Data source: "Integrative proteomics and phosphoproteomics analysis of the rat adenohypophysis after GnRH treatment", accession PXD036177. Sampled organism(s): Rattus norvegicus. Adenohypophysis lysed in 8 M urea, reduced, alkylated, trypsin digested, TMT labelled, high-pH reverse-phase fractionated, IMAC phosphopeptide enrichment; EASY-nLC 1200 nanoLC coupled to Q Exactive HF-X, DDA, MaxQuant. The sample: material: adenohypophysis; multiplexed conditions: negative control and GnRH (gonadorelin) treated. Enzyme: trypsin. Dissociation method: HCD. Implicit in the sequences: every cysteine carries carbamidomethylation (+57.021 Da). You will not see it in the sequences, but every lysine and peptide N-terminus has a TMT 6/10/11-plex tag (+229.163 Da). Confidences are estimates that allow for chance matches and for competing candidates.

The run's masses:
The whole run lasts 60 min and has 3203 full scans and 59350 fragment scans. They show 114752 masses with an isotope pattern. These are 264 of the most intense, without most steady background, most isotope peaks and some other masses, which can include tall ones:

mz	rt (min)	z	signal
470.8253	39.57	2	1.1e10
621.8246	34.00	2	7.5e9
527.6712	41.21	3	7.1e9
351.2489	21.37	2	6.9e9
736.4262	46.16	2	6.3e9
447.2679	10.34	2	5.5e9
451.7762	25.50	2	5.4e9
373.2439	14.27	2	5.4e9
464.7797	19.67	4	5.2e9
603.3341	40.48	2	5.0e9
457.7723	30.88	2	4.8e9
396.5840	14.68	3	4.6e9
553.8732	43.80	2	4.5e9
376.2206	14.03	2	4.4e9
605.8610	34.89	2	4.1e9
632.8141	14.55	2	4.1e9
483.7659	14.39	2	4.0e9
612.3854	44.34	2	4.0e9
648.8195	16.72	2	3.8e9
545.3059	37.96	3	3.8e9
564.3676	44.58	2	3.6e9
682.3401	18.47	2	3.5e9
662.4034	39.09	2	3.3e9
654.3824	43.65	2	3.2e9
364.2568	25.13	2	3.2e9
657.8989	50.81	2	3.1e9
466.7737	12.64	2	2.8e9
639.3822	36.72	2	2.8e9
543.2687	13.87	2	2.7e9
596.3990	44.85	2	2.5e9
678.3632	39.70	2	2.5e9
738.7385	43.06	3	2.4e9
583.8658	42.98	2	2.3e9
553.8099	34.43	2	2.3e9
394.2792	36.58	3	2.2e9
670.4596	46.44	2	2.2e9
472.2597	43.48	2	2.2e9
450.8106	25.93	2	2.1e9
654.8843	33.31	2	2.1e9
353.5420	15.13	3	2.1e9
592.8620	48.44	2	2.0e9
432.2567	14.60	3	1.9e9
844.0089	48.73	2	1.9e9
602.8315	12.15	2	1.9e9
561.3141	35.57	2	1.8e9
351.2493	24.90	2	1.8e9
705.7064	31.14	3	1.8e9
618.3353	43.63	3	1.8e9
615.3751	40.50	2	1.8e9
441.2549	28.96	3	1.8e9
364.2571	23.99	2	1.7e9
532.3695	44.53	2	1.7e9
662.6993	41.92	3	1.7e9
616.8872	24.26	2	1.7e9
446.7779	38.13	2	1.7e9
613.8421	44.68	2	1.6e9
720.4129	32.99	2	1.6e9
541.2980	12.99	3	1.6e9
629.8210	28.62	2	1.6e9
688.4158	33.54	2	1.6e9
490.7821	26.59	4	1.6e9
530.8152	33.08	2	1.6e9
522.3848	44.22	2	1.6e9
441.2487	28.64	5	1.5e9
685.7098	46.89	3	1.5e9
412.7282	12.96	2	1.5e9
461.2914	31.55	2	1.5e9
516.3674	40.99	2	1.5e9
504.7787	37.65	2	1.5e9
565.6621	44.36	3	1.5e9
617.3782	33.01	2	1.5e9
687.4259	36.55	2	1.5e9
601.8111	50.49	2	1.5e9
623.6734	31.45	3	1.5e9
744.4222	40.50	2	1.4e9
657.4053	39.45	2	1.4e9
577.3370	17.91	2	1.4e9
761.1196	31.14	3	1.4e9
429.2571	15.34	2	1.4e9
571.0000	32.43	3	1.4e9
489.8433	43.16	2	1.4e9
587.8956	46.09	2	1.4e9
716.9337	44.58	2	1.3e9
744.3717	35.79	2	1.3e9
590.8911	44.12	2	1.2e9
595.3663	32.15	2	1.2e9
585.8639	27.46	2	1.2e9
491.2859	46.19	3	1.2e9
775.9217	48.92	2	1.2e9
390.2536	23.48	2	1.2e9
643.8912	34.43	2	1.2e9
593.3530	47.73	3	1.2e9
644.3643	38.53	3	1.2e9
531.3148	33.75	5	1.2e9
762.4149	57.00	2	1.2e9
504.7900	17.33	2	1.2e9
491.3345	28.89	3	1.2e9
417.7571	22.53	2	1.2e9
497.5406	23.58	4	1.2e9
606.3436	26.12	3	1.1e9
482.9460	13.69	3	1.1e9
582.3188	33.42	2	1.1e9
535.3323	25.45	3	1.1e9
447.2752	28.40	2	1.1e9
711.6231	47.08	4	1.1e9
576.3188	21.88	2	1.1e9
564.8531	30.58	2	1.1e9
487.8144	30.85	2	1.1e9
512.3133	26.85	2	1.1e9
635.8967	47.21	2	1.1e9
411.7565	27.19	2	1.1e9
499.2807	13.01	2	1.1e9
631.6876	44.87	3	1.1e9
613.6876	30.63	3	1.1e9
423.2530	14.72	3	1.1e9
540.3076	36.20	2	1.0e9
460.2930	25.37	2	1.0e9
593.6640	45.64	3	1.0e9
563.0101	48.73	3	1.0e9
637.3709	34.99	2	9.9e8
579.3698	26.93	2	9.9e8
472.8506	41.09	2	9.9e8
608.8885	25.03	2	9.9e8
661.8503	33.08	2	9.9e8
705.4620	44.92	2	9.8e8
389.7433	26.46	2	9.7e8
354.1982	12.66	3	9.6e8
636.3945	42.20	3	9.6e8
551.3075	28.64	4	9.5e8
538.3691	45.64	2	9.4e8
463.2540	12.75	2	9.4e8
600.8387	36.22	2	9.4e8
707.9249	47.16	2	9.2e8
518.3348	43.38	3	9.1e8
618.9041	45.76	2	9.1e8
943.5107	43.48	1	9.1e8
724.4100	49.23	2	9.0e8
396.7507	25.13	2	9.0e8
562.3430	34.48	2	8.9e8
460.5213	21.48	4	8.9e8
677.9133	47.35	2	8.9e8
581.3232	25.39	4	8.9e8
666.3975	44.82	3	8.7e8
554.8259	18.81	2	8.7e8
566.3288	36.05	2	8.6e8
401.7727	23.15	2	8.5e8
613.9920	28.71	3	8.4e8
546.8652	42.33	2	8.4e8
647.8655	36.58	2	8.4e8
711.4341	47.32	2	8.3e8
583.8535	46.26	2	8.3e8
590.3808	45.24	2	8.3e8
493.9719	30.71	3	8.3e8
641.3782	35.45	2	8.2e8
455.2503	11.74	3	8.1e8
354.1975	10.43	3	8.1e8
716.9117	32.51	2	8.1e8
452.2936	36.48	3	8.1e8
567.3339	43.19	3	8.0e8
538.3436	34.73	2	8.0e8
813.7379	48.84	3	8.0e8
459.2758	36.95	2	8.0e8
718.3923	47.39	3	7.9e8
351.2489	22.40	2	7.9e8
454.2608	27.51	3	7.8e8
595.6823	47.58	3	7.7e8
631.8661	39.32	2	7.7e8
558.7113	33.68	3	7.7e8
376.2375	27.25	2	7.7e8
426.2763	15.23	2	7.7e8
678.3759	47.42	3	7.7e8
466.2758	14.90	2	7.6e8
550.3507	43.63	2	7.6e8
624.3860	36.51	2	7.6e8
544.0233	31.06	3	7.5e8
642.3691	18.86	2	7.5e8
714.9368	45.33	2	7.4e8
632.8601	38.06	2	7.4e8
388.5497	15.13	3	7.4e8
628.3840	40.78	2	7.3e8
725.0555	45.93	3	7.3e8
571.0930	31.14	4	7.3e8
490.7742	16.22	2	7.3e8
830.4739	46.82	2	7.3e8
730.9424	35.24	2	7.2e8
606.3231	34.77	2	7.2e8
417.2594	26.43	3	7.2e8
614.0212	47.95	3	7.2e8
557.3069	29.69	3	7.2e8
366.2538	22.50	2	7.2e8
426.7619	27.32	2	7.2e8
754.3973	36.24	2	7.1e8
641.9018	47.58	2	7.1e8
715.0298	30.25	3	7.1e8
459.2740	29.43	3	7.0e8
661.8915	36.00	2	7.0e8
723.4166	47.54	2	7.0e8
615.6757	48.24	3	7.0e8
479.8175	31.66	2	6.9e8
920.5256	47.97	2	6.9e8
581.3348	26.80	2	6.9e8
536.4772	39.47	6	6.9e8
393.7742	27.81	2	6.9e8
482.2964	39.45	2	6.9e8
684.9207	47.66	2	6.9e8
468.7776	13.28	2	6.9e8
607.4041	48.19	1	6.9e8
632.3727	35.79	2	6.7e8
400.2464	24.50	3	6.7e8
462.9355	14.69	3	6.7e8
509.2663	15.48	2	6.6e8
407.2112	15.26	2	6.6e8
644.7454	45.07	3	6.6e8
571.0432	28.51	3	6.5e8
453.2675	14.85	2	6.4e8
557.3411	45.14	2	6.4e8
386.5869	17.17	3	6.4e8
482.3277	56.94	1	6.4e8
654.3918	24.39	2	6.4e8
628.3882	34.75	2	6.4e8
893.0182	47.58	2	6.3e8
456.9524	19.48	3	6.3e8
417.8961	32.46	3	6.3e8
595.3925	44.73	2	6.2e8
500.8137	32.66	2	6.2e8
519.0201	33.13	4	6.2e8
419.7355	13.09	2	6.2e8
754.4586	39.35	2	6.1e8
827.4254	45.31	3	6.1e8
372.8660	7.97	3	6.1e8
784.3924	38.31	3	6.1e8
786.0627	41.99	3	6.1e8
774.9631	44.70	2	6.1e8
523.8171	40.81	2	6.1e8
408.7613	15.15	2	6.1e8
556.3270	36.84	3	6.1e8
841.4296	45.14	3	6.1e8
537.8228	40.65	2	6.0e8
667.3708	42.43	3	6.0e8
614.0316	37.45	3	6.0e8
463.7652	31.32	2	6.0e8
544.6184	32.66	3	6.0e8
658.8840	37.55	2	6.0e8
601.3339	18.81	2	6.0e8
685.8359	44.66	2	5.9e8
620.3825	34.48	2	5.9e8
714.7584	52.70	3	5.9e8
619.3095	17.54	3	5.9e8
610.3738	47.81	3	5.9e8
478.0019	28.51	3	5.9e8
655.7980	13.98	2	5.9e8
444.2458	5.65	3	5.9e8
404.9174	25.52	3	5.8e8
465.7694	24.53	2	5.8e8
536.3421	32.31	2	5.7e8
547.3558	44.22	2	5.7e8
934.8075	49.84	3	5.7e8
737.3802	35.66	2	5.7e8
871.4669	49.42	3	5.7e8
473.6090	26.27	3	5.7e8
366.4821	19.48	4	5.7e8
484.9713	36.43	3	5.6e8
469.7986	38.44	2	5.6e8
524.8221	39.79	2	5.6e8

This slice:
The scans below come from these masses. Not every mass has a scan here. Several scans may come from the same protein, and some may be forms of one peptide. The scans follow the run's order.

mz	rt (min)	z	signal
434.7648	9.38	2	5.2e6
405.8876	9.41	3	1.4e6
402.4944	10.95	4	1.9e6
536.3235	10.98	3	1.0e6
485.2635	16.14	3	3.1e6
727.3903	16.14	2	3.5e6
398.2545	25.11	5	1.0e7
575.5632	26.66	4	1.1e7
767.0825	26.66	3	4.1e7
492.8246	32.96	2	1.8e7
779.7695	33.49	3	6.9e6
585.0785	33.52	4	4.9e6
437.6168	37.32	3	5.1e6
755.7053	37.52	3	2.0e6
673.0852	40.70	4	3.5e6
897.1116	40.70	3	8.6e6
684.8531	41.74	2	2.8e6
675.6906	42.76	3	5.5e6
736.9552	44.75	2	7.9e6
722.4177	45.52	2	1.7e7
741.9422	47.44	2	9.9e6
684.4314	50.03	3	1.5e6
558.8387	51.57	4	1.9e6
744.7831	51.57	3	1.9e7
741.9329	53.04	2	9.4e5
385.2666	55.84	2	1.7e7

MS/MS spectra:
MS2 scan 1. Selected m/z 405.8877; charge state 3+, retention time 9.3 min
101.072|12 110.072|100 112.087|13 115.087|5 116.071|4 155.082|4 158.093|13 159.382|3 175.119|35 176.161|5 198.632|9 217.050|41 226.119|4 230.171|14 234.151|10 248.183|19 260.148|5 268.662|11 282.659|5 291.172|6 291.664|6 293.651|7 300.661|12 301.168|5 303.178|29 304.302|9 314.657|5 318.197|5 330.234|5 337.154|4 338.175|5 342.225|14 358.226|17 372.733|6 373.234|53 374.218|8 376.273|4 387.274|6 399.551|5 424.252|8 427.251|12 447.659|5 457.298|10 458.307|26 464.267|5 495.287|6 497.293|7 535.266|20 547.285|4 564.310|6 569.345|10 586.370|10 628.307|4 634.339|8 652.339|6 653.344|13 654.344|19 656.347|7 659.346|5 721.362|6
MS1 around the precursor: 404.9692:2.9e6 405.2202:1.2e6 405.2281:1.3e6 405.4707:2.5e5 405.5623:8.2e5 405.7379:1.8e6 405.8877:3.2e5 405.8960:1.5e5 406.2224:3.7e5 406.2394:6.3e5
Candidates, best first: {"QHSVSCIR": "98%"}
Peak identities:
ion	m/z
y(1)	175.119
y(4)	535.266
y(5)	634.339
y(6)	721.362
b(1)	358.226
b(2)	495.287
b(3)(2+)	291.664
y(1)-NH3	158.093
b(3)-H2O	564.310
b(3)-H2O(2+)	282.659
a(1)	330.234
imm(Q)	101.072
imm(H)	110.072
imm(R-NH3)	112.087
intact tag	230.171

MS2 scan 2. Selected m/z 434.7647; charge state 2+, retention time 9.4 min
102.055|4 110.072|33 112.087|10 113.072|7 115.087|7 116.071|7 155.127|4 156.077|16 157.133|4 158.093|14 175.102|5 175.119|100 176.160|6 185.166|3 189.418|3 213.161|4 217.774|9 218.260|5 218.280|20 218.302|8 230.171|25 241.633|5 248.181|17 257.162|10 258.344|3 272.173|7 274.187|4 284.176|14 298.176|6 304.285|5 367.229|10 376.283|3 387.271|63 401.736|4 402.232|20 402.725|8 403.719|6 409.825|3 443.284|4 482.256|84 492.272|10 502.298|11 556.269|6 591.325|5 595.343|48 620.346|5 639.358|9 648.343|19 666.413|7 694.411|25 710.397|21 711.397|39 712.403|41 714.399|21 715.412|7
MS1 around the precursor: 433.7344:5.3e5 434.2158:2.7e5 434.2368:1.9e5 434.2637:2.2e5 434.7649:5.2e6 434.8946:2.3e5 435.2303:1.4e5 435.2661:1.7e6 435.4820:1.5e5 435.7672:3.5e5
Candidates, best first: no confident match

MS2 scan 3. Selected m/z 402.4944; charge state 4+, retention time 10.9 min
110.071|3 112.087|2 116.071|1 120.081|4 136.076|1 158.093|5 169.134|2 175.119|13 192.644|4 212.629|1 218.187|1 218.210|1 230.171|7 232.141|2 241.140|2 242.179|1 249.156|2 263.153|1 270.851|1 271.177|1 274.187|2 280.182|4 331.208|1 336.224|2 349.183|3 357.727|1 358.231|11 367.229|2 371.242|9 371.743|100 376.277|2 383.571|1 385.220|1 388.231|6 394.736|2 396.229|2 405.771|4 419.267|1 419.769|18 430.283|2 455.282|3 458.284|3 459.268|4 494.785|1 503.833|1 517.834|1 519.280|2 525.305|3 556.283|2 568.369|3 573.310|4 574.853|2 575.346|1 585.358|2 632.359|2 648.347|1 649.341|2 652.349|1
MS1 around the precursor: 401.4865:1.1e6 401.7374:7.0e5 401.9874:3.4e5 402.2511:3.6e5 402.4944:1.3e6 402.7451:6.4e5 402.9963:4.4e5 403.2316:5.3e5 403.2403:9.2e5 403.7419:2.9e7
Candidates, best first: {"HGGKPVNAGVGR": "99%"}
Peak identities:
ion	m/z
y(1)	175.119
y(2)	232.141
y(3)	331.208
y(4)	388.231
y(5)	459.268
y(6)	573.310
y(8)(2+)	385.220
b(1)	367.229
b(2)(2+)	212.629
b(3)(2+)	241.140
b(4)(2+)	419.769
b(4)(3+)	280.182
b(6)(2+)	517.834
b(7)(2+)	574.853
b(7)(3+)	383.571
y(1)-NH3	158.093
y(6)-NH3	556.283
imm(H)	110.071
imm(R-NH3)	112.087
intact tag	230.171

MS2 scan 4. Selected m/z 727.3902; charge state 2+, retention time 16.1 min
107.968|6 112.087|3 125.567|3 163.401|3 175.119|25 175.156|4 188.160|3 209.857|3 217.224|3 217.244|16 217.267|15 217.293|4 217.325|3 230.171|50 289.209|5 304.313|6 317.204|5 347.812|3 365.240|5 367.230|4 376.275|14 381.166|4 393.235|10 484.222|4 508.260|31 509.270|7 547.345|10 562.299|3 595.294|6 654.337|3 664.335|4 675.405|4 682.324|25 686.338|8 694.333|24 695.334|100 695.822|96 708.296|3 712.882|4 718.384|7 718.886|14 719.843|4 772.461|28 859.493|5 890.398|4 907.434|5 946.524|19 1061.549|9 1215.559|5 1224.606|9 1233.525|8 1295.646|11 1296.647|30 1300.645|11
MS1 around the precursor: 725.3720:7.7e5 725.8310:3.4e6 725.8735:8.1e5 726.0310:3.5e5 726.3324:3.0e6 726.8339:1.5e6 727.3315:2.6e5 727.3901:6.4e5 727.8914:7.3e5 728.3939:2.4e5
Candidates, best first: {"YDSSPQGNK": "99%"}
Peak identities:
ion	m/z
y(1)	376.275
y(3)	547.345
y(4)	675.405
y(5)	772.461
y(6)	859.493
y(7)	946.524
y(8)	1061.549
b(1)	393.235
b(2)	508.260
b(3)	595.294
b(4)	682.324
b(6)	907.434
b(6)-NH3	890.398
a(1)	365.240
a(4)	654.337
parent-H2O(2+)	718.384
parent-NH3(2+)	718.886
intact tag	230.171

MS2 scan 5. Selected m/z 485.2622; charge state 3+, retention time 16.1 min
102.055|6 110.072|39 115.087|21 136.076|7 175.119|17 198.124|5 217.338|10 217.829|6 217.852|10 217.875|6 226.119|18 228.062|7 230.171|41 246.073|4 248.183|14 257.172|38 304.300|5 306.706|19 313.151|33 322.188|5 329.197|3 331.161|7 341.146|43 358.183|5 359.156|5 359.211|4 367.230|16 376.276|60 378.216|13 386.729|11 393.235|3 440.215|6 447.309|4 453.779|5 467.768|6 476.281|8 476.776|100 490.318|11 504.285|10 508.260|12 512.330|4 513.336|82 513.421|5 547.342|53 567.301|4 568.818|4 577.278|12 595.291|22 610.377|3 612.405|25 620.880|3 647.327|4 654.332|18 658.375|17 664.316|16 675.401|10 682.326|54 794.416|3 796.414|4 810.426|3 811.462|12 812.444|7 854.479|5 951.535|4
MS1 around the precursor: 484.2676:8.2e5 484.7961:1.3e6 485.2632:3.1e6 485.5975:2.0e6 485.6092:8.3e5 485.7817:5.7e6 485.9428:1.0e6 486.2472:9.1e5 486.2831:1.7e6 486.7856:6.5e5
Same neutral mass as scan 4, in a different charge state and at about the same time. Recurring here: scan 4's b(1), b(2), b(3), b(4), y(1), y(3) and y(4).
Candidates, best first: {"YDSSPQGNK": "99%"}
Peak identities:
ion	m/z
y(1)	376.276
y(2)	490.318
y(3)	547.342
y(4)	675.401
y(5)(2+)	386.729
b(1)	393.235
b(2)	508.260
b(3)	595.291
b(4)	682.326
y(4)-NH3	658.375
y(5)-NH3(2+)	378.216
b(3)-H2O	577.278
b(4)-H2O	664.316
a(3)	567.301
a(4)	654.332
internal SPQ	313.151
imm(Y)	136.076
intact tag	230.171

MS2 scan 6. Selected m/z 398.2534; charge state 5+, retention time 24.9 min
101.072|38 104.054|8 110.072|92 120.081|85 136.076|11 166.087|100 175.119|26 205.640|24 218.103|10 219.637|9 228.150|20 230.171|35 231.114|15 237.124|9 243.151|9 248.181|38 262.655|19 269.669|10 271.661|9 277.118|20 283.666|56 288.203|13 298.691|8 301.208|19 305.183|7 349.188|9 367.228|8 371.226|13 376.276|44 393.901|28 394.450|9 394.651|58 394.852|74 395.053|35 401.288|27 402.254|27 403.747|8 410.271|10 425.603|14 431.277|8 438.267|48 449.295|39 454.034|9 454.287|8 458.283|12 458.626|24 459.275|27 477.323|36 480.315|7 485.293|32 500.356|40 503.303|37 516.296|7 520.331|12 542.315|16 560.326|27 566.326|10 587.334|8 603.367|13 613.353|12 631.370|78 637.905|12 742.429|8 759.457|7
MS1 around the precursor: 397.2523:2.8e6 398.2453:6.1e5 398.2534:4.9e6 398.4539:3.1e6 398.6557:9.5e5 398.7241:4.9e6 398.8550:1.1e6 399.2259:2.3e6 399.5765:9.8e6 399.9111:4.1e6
Candidates, best first: {"ATGGPAVFQKPVK": "50%"}
Peak identities:
ion	m/z
y(1)	376.276
b(1)	301.208
b(2)	402.254
b(3)	459.275
b(4)	516.296
b(5)	613.353
a(3)	431.277
parent-H2O(5+)	394.651
imm(Q)	101.072
imm(F)	120.081
intact tag	230.171
parent-H2O(5+)+i	394.852
parent-H2O(5+)+2i	395.053

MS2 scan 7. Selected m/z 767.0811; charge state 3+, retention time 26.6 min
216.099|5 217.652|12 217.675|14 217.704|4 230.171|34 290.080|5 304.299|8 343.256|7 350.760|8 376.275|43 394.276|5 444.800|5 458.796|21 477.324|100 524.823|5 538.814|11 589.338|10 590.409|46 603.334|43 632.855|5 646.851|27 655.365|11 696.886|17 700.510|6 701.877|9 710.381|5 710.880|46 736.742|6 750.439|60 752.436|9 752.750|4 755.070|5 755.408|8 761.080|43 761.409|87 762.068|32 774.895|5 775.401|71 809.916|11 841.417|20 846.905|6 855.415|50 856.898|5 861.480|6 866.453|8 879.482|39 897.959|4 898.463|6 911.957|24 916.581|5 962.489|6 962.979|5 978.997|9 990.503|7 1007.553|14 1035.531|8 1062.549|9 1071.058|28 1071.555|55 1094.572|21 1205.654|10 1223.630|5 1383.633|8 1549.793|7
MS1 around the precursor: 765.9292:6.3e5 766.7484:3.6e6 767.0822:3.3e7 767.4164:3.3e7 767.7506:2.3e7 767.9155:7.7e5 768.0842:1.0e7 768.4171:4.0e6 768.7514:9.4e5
Candidates, best first: {"LKSECESQECITK": "99%"}
Peak identities:
ion	m/z
y(1)	376.275
y(2)	477.324
y(3)	590.409
y(4)	750.439
y(5)	879.482
y(7)	1094.572
y(8)	1223.630
y(9)	1383.633
y(12)(2+)	978.997
b(1)	343.256
b(2)	700.510
b(2)(2+)	350.760
b(3)(2+)	394.276
b(4)	916.581
b(4)(2+)	458.796
b(5)(2+)	538.814
b(6)	1205.654
b(6)(2+)	603.334
b(7)(2+)	646.851
b(8)(2+)	710.880
b(9)	1549.793
b(9)(2+)	775.401
b(10)(2+)	855.415
b(11)(2+)	911.957
b(12)(2+)	962.489
y(5)-H2O	861.480
y(6)-NH3	990.503
b(8)-H2O(2+)	701.877
b(10)-NH3(2+)	846.905
parent-H2O(3+)	761.080
parent-NH3(3+)	761.409
internal SQ	216.099
internal EC	290.080
intact tag	230.171

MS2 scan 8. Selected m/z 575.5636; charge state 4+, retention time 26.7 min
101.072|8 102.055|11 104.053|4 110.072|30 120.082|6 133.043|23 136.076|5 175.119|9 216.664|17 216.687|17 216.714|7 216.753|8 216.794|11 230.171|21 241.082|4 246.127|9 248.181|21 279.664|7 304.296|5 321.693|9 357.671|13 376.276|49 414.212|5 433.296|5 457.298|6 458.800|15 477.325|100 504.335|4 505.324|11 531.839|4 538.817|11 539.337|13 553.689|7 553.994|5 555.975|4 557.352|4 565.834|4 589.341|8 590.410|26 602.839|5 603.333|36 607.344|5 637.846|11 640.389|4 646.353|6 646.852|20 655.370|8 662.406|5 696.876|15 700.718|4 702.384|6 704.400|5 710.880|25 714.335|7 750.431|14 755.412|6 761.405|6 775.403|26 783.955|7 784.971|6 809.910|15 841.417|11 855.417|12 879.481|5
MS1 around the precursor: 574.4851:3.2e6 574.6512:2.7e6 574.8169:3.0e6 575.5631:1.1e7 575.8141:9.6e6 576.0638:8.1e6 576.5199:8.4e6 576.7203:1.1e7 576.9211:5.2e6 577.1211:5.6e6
Same neutral mass as scan 7, in a different charge state and at about the same time. The peaks in common include that scan's b(8)(2+), b(9)(2+), b(10)(2+), y(1), y(2), y(3), y(4) and y(5).
Candidates, best first: {"LKSECESQECITK": "99%"}
Peak identities:
ion	m/z
y(1)	376.276
y(2)	477.325
y(3)	590.410
y(4)	750.431
y(5)	879.481
b(4)(2+)	458.800
b(5)(2+)	538.817
b(6)(2+)	603.333
b(7)(2+)	646.852
b(8)(2+)	710.880
b(9)(2+)	775.403
b(10)(2+)	855.417
b(7)-H2O(2+)	637.846
imm(Q)	101.072
imm(E)	102.055
imm(C(cam))	133.043
intact tag	230.171

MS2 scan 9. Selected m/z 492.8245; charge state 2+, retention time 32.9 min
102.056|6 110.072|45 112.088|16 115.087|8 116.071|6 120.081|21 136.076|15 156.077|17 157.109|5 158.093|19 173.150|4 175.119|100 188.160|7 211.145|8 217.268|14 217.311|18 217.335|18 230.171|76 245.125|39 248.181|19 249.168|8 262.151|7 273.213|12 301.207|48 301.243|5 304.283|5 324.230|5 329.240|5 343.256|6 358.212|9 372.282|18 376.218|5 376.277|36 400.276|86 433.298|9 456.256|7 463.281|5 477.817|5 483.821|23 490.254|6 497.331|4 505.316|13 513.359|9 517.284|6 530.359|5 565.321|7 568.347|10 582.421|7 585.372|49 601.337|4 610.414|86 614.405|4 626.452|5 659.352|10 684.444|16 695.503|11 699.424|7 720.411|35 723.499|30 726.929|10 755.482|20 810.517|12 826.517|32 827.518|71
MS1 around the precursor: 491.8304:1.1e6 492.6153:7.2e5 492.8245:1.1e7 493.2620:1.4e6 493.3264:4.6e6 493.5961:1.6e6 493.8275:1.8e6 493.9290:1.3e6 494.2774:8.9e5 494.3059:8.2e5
Candidates, best first: {"AVPLISR": "95%"}
Peak identities:
ion	m/z
y(1)	175.119
y(2)	262.151
y(5)	585.372
y(6)	684.444
b(1)	301.207
b(2)	400.276
b(3)	497.331
b(4)	610.414
b(5)	723.499
y(1)-H2O	157.109
y(1)-NH3	158.093
y(2)-NH3	245.125
y(3)-NH3	358.212
y(5)-NH3	568.347
a(1)	273.213
a(2)	372.282
a(4)	582.421
a(5)	695.503
parent-H2O(2+)	483.821
internal PL	211.145
internal PLI	324.230
imm(R-NH3)	112.088
intact tag	230.171

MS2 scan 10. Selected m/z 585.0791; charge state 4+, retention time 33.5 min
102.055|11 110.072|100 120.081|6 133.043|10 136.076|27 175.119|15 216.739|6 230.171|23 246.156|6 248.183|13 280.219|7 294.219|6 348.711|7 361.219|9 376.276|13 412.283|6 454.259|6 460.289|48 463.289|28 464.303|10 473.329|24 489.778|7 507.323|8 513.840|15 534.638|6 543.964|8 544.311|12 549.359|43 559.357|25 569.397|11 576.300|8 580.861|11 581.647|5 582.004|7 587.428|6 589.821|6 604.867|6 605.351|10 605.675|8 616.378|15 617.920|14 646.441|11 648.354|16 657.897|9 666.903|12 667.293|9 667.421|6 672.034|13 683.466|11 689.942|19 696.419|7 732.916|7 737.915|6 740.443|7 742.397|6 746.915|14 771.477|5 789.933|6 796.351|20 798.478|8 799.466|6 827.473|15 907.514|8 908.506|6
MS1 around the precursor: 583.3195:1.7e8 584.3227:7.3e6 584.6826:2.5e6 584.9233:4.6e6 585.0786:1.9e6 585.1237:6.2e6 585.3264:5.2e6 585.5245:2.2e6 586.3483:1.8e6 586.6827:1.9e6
Candidates, best first: {"YNCEYSGPPKPLPK": "99%"}
Peak identities:
ion	m/z
y(1)	376.276
y(2)	473.329
y(4)	683.466
y(6)(2+)	569.397
y(7)(2+)	617.920
y(7)(3+)	412.283
y(9)(2+)	689.942
y(10)(2+)	771.477
b(4)	796.351
imm(E)	102.055
imm(C(cam))	133.043
imm(Y)	136.076
intact tag	230.171

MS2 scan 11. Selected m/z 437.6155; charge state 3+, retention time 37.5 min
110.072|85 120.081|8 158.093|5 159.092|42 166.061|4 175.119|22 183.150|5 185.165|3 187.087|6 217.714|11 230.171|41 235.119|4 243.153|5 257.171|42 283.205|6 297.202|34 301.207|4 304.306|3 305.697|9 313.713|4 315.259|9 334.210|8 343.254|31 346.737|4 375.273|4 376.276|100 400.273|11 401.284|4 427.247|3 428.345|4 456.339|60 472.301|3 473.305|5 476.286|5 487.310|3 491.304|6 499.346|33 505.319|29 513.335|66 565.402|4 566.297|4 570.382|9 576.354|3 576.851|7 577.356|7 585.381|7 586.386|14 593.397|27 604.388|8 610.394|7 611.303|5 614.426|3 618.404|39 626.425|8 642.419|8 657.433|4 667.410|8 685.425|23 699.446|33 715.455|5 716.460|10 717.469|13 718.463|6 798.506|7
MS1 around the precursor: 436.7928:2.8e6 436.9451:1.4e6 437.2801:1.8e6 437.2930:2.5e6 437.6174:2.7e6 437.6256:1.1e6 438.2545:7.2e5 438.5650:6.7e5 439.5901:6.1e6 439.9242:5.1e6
Candidates, best first: {"AVVWLHK": "90%"}
Peak identities:
ion	m/z
y(1)	376.276
y(2)	513.335
y(2)(2+)	257.171
y(3)	626.425
y(3)(2+)	313.713
b(1)	301.207
b(2)	400.273
b(3)	499.346
b(4)	685.425
b(5)	798.506
b(4)-H2O	667.410
a(4)	657.433
imm(H)	110.072
imm(W)	159.092
intact tag	230.171

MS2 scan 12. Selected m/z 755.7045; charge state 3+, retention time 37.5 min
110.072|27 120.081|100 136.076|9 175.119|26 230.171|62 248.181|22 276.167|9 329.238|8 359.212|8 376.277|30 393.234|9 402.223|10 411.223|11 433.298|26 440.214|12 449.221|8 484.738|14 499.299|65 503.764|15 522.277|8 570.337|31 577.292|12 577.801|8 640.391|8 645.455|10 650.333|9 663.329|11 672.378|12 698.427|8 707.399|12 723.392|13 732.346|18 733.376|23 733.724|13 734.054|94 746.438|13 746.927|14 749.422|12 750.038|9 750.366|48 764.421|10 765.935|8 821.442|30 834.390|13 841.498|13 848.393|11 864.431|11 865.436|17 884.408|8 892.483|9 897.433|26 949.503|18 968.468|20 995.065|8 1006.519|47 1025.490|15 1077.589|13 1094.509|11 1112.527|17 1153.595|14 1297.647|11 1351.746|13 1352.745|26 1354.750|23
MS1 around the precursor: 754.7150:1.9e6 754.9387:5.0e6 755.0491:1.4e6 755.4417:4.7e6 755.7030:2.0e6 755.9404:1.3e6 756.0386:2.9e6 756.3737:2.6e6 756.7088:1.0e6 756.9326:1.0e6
Candidates, best first: {"GN(deam)FGGSFAGSFGGAGGHAPGVAR": "95%"}
Peak identities:
ion	m/z
y(1)	175.119
y(5)	499.299
y(6)	570.337
y(7)	707.399
y(8)	764.421
y(9)	821.442
y(9)(2+)	411.223
y(10)	892.483
y(11)	949.503
y(12)	1006.519
y(12)(2+)	503.764
y(13)	1153.595
y(13)(2+)	577.292
y(15)	1297.647
b(2)	402.223
b(5)	663.329
b(6)	750.366
b(7)	897.433
b(8)	968.468
b(9)	1025.490
b(10)	1112.527
b(17)(2+)	848.393
b(6)-H2O	732.346
b(10)-H2O	1094.509
parent-NH3(3+)	750.038
imm(H)	110.072
imm(F)	120.081
intact tag	230.171

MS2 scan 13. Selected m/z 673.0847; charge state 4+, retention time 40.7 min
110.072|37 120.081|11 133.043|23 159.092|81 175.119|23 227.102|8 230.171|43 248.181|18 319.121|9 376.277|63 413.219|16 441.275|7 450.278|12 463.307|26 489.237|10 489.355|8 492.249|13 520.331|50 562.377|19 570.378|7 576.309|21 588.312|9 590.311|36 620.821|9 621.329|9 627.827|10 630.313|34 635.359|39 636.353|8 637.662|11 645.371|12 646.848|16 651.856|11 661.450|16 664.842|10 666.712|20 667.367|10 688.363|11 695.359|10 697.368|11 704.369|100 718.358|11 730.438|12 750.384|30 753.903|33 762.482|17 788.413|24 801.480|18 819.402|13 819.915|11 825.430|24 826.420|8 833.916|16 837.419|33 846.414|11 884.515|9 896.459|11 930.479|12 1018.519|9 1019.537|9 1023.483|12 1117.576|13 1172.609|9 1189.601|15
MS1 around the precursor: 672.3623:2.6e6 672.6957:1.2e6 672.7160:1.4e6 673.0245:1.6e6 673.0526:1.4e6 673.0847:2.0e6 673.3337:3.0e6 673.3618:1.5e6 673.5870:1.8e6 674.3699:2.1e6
Candidates, best first: {"AQQMHTGPVLDVCWSDDGSK": "99%"}
Peak identities:
ion	m/z
y(1)	376.277
y(2)	463.307
y(3)	520.331
y(4)	635.359
y(5)	750.384
y(6)	837.419
y(7)	1023.483
b(4)	688.363
b(5)	825.430
b(5)(2+)	413.219
b(7)(2+)	492.249
b(9)(2+)	590.311
b(10)(2+)	646.848
b(11)(2+)	704.369
b(12)(2+)	753.903
b(13)(2+)	833.916
y(6)-H2O	819.402
b(11)-H2O(2+)	695.359
imm(H)	110.072
imm(C(cam))	133.043
imm(W)	159.092
intact tag	230.171

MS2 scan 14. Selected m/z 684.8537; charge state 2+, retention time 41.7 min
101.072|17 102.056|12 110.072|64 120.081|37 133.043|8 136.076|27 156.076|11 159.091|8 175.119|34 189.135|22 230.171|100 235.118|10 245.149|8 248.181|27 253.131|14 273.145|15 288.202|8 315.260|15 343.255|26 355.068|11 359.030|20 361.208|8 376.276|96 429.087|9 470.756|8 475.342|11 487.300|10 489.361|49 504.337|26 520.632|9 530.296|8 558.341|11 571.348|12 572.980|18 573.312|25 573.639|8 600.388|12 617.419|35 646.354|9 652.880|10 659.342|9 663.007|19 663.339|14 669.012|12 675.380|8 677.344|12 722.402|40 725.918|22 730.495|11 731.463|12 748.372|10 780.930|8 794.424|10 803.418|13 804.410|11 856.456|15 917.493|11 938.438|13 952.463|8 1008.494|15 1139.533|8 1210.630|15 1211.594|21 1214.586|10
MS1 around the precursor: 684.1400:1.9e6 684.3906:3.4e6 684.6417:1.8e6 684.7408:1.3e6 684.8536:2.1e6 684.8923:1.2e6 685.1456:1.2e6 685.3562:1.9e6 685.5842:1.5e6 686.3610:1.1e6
Candidates, best first: {"MGAGMGFGLE(me)R": "25%", "MGAGMGFGLER(me)": "5%"}
Too few site-determining ions to place the modification firmly.
Peak identities for the first candidate:
ion	m/z
y(1)	175.119
y(10)	1008.494
b(1)	361.208
b(5)	677.344
b(8)	938.438
imm(F)	120.081
intact tag	230.171

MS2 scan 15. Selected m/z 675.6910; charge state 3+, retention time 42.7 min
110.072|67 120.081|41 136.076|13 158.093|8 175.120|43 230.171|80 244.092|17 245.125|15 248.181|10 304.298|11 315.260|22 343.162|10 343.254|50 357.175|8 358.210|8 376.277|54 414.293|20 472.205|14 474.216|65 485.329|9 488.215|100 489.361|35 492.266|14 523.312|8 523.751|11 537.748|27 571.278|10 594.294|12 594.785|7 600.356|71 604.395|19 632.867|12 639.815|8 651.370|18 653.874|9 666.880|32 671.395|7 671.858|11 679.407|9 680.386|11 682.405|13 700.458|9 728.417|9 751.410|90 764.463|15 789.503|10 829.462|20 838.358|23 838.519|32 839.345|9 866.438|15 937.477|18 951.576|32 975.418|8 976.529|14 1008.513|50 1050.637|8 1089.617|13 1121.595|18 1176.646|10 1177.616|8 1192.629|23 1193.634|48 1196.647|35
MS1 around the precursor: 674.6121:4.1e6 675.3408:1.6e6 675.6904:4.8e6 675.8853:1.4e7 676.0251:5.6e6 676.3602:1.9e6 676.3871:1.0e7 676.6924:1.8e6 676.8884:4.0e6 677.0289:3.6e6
Candidates, best first: {"FN(deam)ECGHVLYADIK": "98%"}
Peak identities:
ion	m/z
y(1)	376.277
y(2)	489.361
y(3)	604.395
y(6)	951.576
y(7)	1050.637
b(2)	492.266
b(5)	838.358
b(6)	975.418
b(6)(2+)	488.215
b(7)(2+)	537.748
b(8)(2+)	594.294
imm(H)	110.072
imm(F)	120.081
imm(Y)	136.076
intact tag	230.171

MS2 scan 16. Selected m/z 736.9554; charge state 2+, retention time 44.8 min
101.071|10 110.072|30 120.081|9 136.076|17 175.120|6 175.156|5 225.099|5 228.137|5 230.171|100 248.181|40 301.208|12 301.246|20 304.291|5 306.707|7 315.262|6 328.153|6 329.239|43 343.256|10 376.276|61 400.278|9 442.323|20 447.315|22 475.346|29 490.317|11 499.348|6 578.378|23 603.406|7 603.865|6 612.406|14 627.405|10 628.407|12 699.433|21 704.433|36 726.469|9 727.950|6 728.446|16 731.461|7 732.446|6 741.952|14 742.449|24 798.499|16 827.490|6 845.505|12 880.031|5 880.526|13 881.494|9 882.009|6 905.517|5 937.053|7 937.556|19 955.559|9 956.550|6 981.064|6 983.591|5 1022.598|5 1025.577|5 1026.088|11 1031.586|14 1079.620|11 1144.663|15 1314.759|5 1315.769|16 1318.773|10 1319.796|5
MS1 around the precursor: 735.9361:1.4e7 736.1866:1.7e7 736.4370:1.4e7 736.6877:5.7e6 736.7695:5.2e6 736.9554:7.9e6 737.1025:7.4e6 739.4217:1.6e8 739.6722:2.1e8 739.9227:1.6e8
Candidates, best first: {"VLWNQLNK": "99%"}
Peak identities:
ion	m/z
y(1)	376.276
y(2)	490.317
y(3)	603.406
y(4)	731.461
y(5)	845.505
y(6)	1031.586
y(7)	1144.663
b(1)	329.239
b(2)	442.323
b(3)	628.407
b(4)	742.449
b(6)	983.591
b(7)-H2O	1079.620
a(1)	301.246
parent-H2O(2+)	727.950
parent-NH3(2+)	728.446
imm(Q)	101.071
intact tag	230.171
Probably co-isolated: IINEVKPTEIYNLGAQSHVK (4+, m/z 735.94): y(2) 475.346, y(3) 612.406, y(4) 699.433, b(5) 798.499, y(5) 827.490, y(7) 955.559

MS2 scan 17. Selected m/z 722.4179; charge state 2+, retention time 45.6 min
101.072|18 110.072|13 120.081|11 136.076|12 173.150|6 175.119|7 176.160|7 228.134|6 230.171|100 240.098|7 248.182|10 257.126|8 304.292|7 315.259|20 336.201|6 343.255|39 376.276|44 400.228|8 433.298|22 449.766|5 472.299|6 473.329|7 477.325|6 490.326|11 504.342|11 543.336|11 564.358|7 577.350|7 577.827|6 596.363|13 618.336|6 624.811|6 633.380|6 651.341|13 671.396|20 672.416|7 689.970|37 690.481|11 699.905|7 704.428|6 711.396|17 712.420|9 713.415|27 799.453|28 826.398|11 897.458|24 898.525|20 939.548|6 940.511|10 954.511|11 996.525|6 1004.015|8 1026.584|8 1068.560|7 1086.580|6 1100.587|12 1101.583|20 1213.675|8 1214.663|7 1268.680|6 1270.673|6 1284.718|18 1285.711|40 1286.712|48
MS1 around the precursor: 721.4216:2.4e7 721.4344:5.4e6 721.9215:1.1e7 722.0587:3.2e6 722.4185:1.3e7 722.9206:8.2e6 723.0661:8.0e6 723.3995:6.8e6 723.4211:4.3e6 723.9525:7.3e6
Candidates, best first: {"LFSSFEQK": "99%"}
Peak identities:
ion	m/z
y(1)	376.276
y(2)	504.342
y(3)	633.380
y(6)	954.511
y(7)	1101.583
b(1)	343.255
b(2)	490.326
b(3)	577.350
b(6)	940.511
b(7)	1068.560
a(1)	315.259
parent-H2O(2+)	713.415
imm(Q)	101.072
imm(F)	120.081
intact tag	230.171

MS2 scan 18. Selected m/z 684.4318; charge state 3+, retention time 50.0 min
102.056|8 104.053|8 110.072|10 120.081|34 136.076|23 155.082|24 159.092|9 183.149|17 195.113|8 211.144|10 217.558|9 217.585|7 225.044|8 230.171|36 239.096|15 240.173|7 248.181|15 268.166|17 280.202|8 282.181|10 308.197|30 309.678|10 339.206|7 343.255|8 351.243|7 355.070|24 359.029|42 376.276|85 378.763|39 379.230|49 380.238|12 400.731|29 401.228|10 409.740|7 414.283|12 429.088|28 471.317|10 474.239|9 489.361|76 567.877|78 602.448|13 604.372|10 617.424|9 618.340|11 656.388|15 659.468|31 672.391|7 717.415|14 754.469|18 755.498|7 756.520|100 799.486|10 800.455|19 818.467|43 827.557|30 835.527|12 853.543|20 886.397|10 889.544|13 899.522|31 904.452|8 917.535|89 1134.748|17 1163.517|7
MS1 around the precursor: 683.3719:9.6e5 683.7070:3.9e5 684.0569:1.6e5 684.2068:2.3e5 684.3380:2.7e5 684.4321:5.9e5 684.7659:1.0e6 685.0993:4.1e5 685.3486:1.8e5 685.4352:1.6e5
Candidates, best first: {"LQM(ox)VTVPPIAPGILK": "99%"}
Peak identities:
ion	m/z
y(1)	376.276
y(2)	489.361
y(3)	602.448
y(4)	659.468
y(5)	756.520
y(5)(2+)	378.763
y(6)	827.557
y(6)(2+)	414.283
y(9)	1134.748
y(9)(2+)	567.877
b(1)	343.255
b(2)	471.317
b(4)	717.415
b(5)	818.467
b(6)	917.535
b(5)-CH4SO	754.469
b(5)-H2O	800.455
b(6)-H2O	899.522
a(6)	889.544
internal PG	155.082
internal PI-CO	183.149
internal PP	195.113
internal PI	211.144
internal PGI	268.166
internal PIA	282.181
internal PPI	308.197
internal IAPG	339.206
imm(M)	104.053
intact tag	230.171

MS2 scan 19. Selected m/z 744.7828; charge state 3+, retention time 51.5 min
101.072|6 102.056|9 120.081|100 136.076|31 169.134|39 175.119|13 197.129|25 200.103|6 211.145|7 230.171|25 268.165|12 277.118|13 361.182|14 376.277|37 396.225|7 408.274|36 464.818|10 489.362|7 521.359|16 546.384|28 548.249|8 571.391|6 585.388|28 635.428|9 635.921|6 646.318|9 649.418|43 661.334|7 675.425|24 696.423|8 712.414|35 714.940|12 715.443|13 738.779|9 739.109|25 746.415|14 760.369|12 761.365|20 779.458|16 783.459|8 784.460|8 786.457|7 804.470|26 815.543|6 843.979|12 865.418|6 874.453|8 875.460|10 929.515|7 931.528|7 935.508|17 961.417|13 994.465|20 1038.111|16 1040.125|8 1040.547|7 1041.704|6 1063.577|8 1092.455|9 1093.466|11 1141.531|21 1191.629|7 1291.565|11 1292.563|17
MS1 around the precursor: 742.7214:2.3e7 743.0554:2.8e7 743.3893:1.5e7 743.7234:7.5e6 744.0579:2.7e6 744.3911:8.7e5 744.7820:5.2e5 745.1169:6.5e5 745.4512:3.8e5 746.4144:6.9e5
Candidates, best first: {"IKDLLQQMEEGLK": "99%"}
Peak identities:
ion	m/z
y(1)	376.277
y(2)	489.362
y(3)	546.384
y(4)	675.425
y(5)	804.470
y(6)	935.508
y(7)	1063.577
y(8)	1191.629
b(3)	815.543
b(3)(2+)	408.274
b(4)(2+)	464.818
b(5)	1041.704
b(5)(2+)	521.359
b(6)(2+)	585.388
b(7)(2+)	649.418
b(8)(2+)	714.940
b(9)(2+)	779.458
b(10)(2+)	843.979
y(5)-H2O	786.457
parent-H2O(3+)	738.779
parent-NH3(3+)	739.109
imm(Q)	101.072
imm(E)	102.056
intact tag	230.171
b(8)(2+)+i	715.443

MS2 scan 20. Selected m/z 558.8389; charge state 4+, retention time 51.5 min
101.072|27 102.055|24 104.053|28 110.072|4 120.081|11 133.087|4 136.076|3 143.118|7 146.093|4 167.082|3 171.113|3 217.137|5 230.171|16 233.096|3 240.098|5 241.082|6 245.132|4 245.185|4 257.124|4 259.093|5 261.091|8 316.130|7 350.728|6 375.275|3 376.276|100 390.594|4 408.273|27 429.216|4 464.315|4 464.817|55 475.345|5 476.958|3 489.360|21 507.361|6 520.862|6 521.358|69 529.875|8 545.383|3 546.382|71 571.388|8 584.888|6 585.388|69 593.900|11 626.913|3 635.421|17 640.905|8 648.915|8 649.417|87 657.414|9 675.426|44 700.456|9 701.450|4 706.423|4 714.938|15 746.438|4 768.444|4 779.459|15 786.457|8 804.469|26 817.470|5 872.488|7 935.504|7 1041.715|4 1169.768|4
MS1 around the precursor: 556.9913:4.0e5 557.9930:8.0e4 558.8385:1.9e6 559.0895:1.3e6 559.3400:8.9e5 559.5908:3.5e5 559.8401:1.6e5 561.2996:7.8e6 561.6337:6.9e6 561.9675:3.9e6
The same neutral mass as scan 19, in a different charge state and at about the same time. Shared peaks include that scan's b(8)(2+), b(9)(2+), y(1), y(2), y(3), y(4), y(5) and y(6).
Candidates, best first: {"IKDLLQQMEEGLK": "99%"}
Peak identities:
ion	m/z
y(1)	376.276
y(2)	489.360
y(2)(2+)	245.185
y(3)	546.382
y(4)	675.426
y(5)	804.469
y(6)	935.504
b(3)(2+)	408.273
b(4)(2+)	464.817
b(5)	1041.715
b(5)(2+)	521.358
b(6)	1169.768
b(6)(2+)	585.388
b(7)(2+)	649.417
b(8)(2+)	714.938
b(9)(2+)	779.459
b(11)(2+)	872.488
y(4)-H2O	657.414
y(5)-H2O	786.457
b(7)-NH3(2+)	640.905
b(8)-NH3(2+)	706.423
internal GL-CO	143.118
internal GL	171.113
internal ME-CO	233.096
internal EE-H2O	241.082
internal QQ	257.124
internal EE	259.093
internal ME	261.091
imm(Q)	101.072
imm(E)	102.055
imm(M)	104.053
intact tag	230.171

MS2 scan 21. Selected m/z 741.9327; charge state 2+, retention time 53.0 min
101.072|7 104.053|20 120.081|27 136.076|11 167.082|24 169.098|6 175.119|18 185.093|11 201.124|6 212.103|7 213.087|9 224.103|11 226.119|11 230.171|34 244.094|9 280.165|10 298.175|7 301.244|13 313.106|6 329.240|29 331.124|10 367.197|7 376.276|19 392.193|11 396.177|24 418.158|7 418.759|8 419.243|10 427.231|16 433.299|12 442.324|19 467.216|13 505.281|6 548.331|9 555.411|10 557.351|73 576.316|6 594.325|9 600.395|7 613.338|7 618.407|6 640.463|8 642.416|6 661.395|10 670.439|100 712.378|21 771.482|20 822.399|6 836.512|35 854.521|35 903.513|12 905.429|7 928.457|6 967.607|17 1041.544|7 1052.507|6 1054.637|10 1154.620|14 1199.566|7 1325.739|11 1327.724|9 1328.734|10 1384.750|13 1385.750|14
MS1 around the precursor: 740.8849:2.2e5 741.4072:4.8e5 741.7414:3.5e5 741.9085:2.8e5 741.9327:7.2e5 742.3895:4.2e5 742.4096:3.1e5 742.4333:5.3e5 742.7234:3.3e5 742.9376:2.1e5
Candidates, best first: {"VLITDFFGSVR": "99%"}
Peak identities:
ion	m/z
y(1)	175.119
y(6)	712.378
y(8)	928.457
y(9)	1041.544
y(10)	1154.620
b(1)	329.240
b(2)	442.324
b(3)	555.411
b(5)	771.482
a(1)	301.244
imm(F)	120.081
intact tag	230.171

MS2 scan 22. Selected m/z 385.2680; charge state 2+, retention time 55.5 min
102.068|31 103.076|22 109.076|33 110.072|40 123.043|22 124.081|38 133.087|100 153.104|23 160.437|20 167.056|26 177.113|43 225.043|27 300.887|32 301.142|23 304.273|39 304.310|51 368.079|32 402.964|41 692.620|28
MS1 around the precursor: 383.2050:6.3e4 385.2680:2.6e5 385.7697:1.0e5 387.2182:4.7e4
Candidates, best first: not identified

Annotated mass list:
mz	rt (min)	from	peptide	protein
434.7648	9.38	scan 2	not assigned	-
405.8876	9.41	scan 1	QHSVSCIR	Dop1b
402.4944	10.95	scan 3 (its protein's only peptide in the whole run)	HGGKPVNAGVGR	Albfm1 (rests on one peptide)
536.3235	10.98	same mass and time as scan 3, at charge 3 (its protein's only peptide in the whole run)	HGGKPVNAGVGR	Albfm1 (rests on one peptide)
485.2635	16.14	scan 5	YDSSPQGNK	Vwa5al1
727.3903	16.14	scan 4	YDSSPQGNK	Vwa5al1
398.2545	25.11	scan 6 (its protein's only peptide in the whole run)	ATGGPAVFQKPVK (uncertain)	Brsk2, if the peptide is right (rests on one peptide)
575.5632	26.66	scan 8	LKSECESQECITK	Lancl2
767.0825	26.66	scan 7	LKSECESQECITK	Lancl2
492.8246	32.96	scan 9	AVPLISR	Dop1b
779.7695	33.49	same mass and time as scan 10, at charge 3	YNCEYSGPPKPLPK	Npc1
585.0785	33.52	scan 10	YNCEYSGPPKPLPK	Npc1
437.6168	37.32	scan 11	AVVWLHK	Vwa5al1
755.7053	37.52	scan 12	GN(deam)FGGSFAGSFGGAGGHAPGVAR	Hnrnpm
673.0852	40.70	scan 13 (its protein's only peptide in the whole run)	AQQMHTGPVLDVCWSDDGSK	Rae1 (rests on one peptide)
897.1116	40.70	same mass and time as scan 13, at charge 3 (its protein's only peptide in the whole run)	AQQMHTGPVLDVCWSDDGSK	Rae1 (rests on one peptide)
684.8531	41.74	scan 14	MGAGMGFGLE(me)R (only a guess)	Hnrnpm, if the peptide is right
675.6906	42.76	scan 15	FN(deam)ECGHVLYADIK	Hnrnpm
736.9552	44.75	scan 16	VLWNQLNK	Dop1b
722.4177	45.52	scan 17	LFSSFEQK	Dop1b
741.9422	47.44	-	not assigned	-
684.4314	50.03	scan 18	LQM(ox)VTVPPIAPGILK	Dop1b
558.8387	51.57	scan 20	IKDLLQQMEEGLK	Lancl2
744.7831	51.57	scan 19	IKDLLQQMEEGLK	Lancl2
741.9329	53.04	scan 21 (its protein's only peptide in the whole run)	VLITDFFGSVR	Pigk (rests on one peptide)
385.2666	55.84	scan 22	not assigned	-

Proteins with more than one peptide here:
- Scans 1, 9, 16, 17 and 18: 5 peptides of DOP1 leucine zipper like protein B (Dop1b, A0ABK0LFK5). These scans cover residues 847-861, 876-883, 1931-1937, 2028-2035 and 2242-2249 of its 2306 residues.
- Scans 4, 5 and 11: 2 peptides of von Willebrand factor A domain-containing protein 5A (Vwa5al1, D4A1U8). These scans cover residues 798-806 and 881-887 of its 915 residues.
- Scans 7, 8, 19 and 20: 2 peptides of LanC like glutathione S-transferase 2 (Lancl2, A0ABK0LJ32). These scans cover residues 145-157 and 229-241 of its 514 residues.
- Scans 12 and 15: 2 peptides of Heterogeneous nuclear ribonucleoprotein M (Hnrnpm, Q62826). These scans cover residues 588-610 and 633-645 of its 690 residues. Scan 14 may belong here too.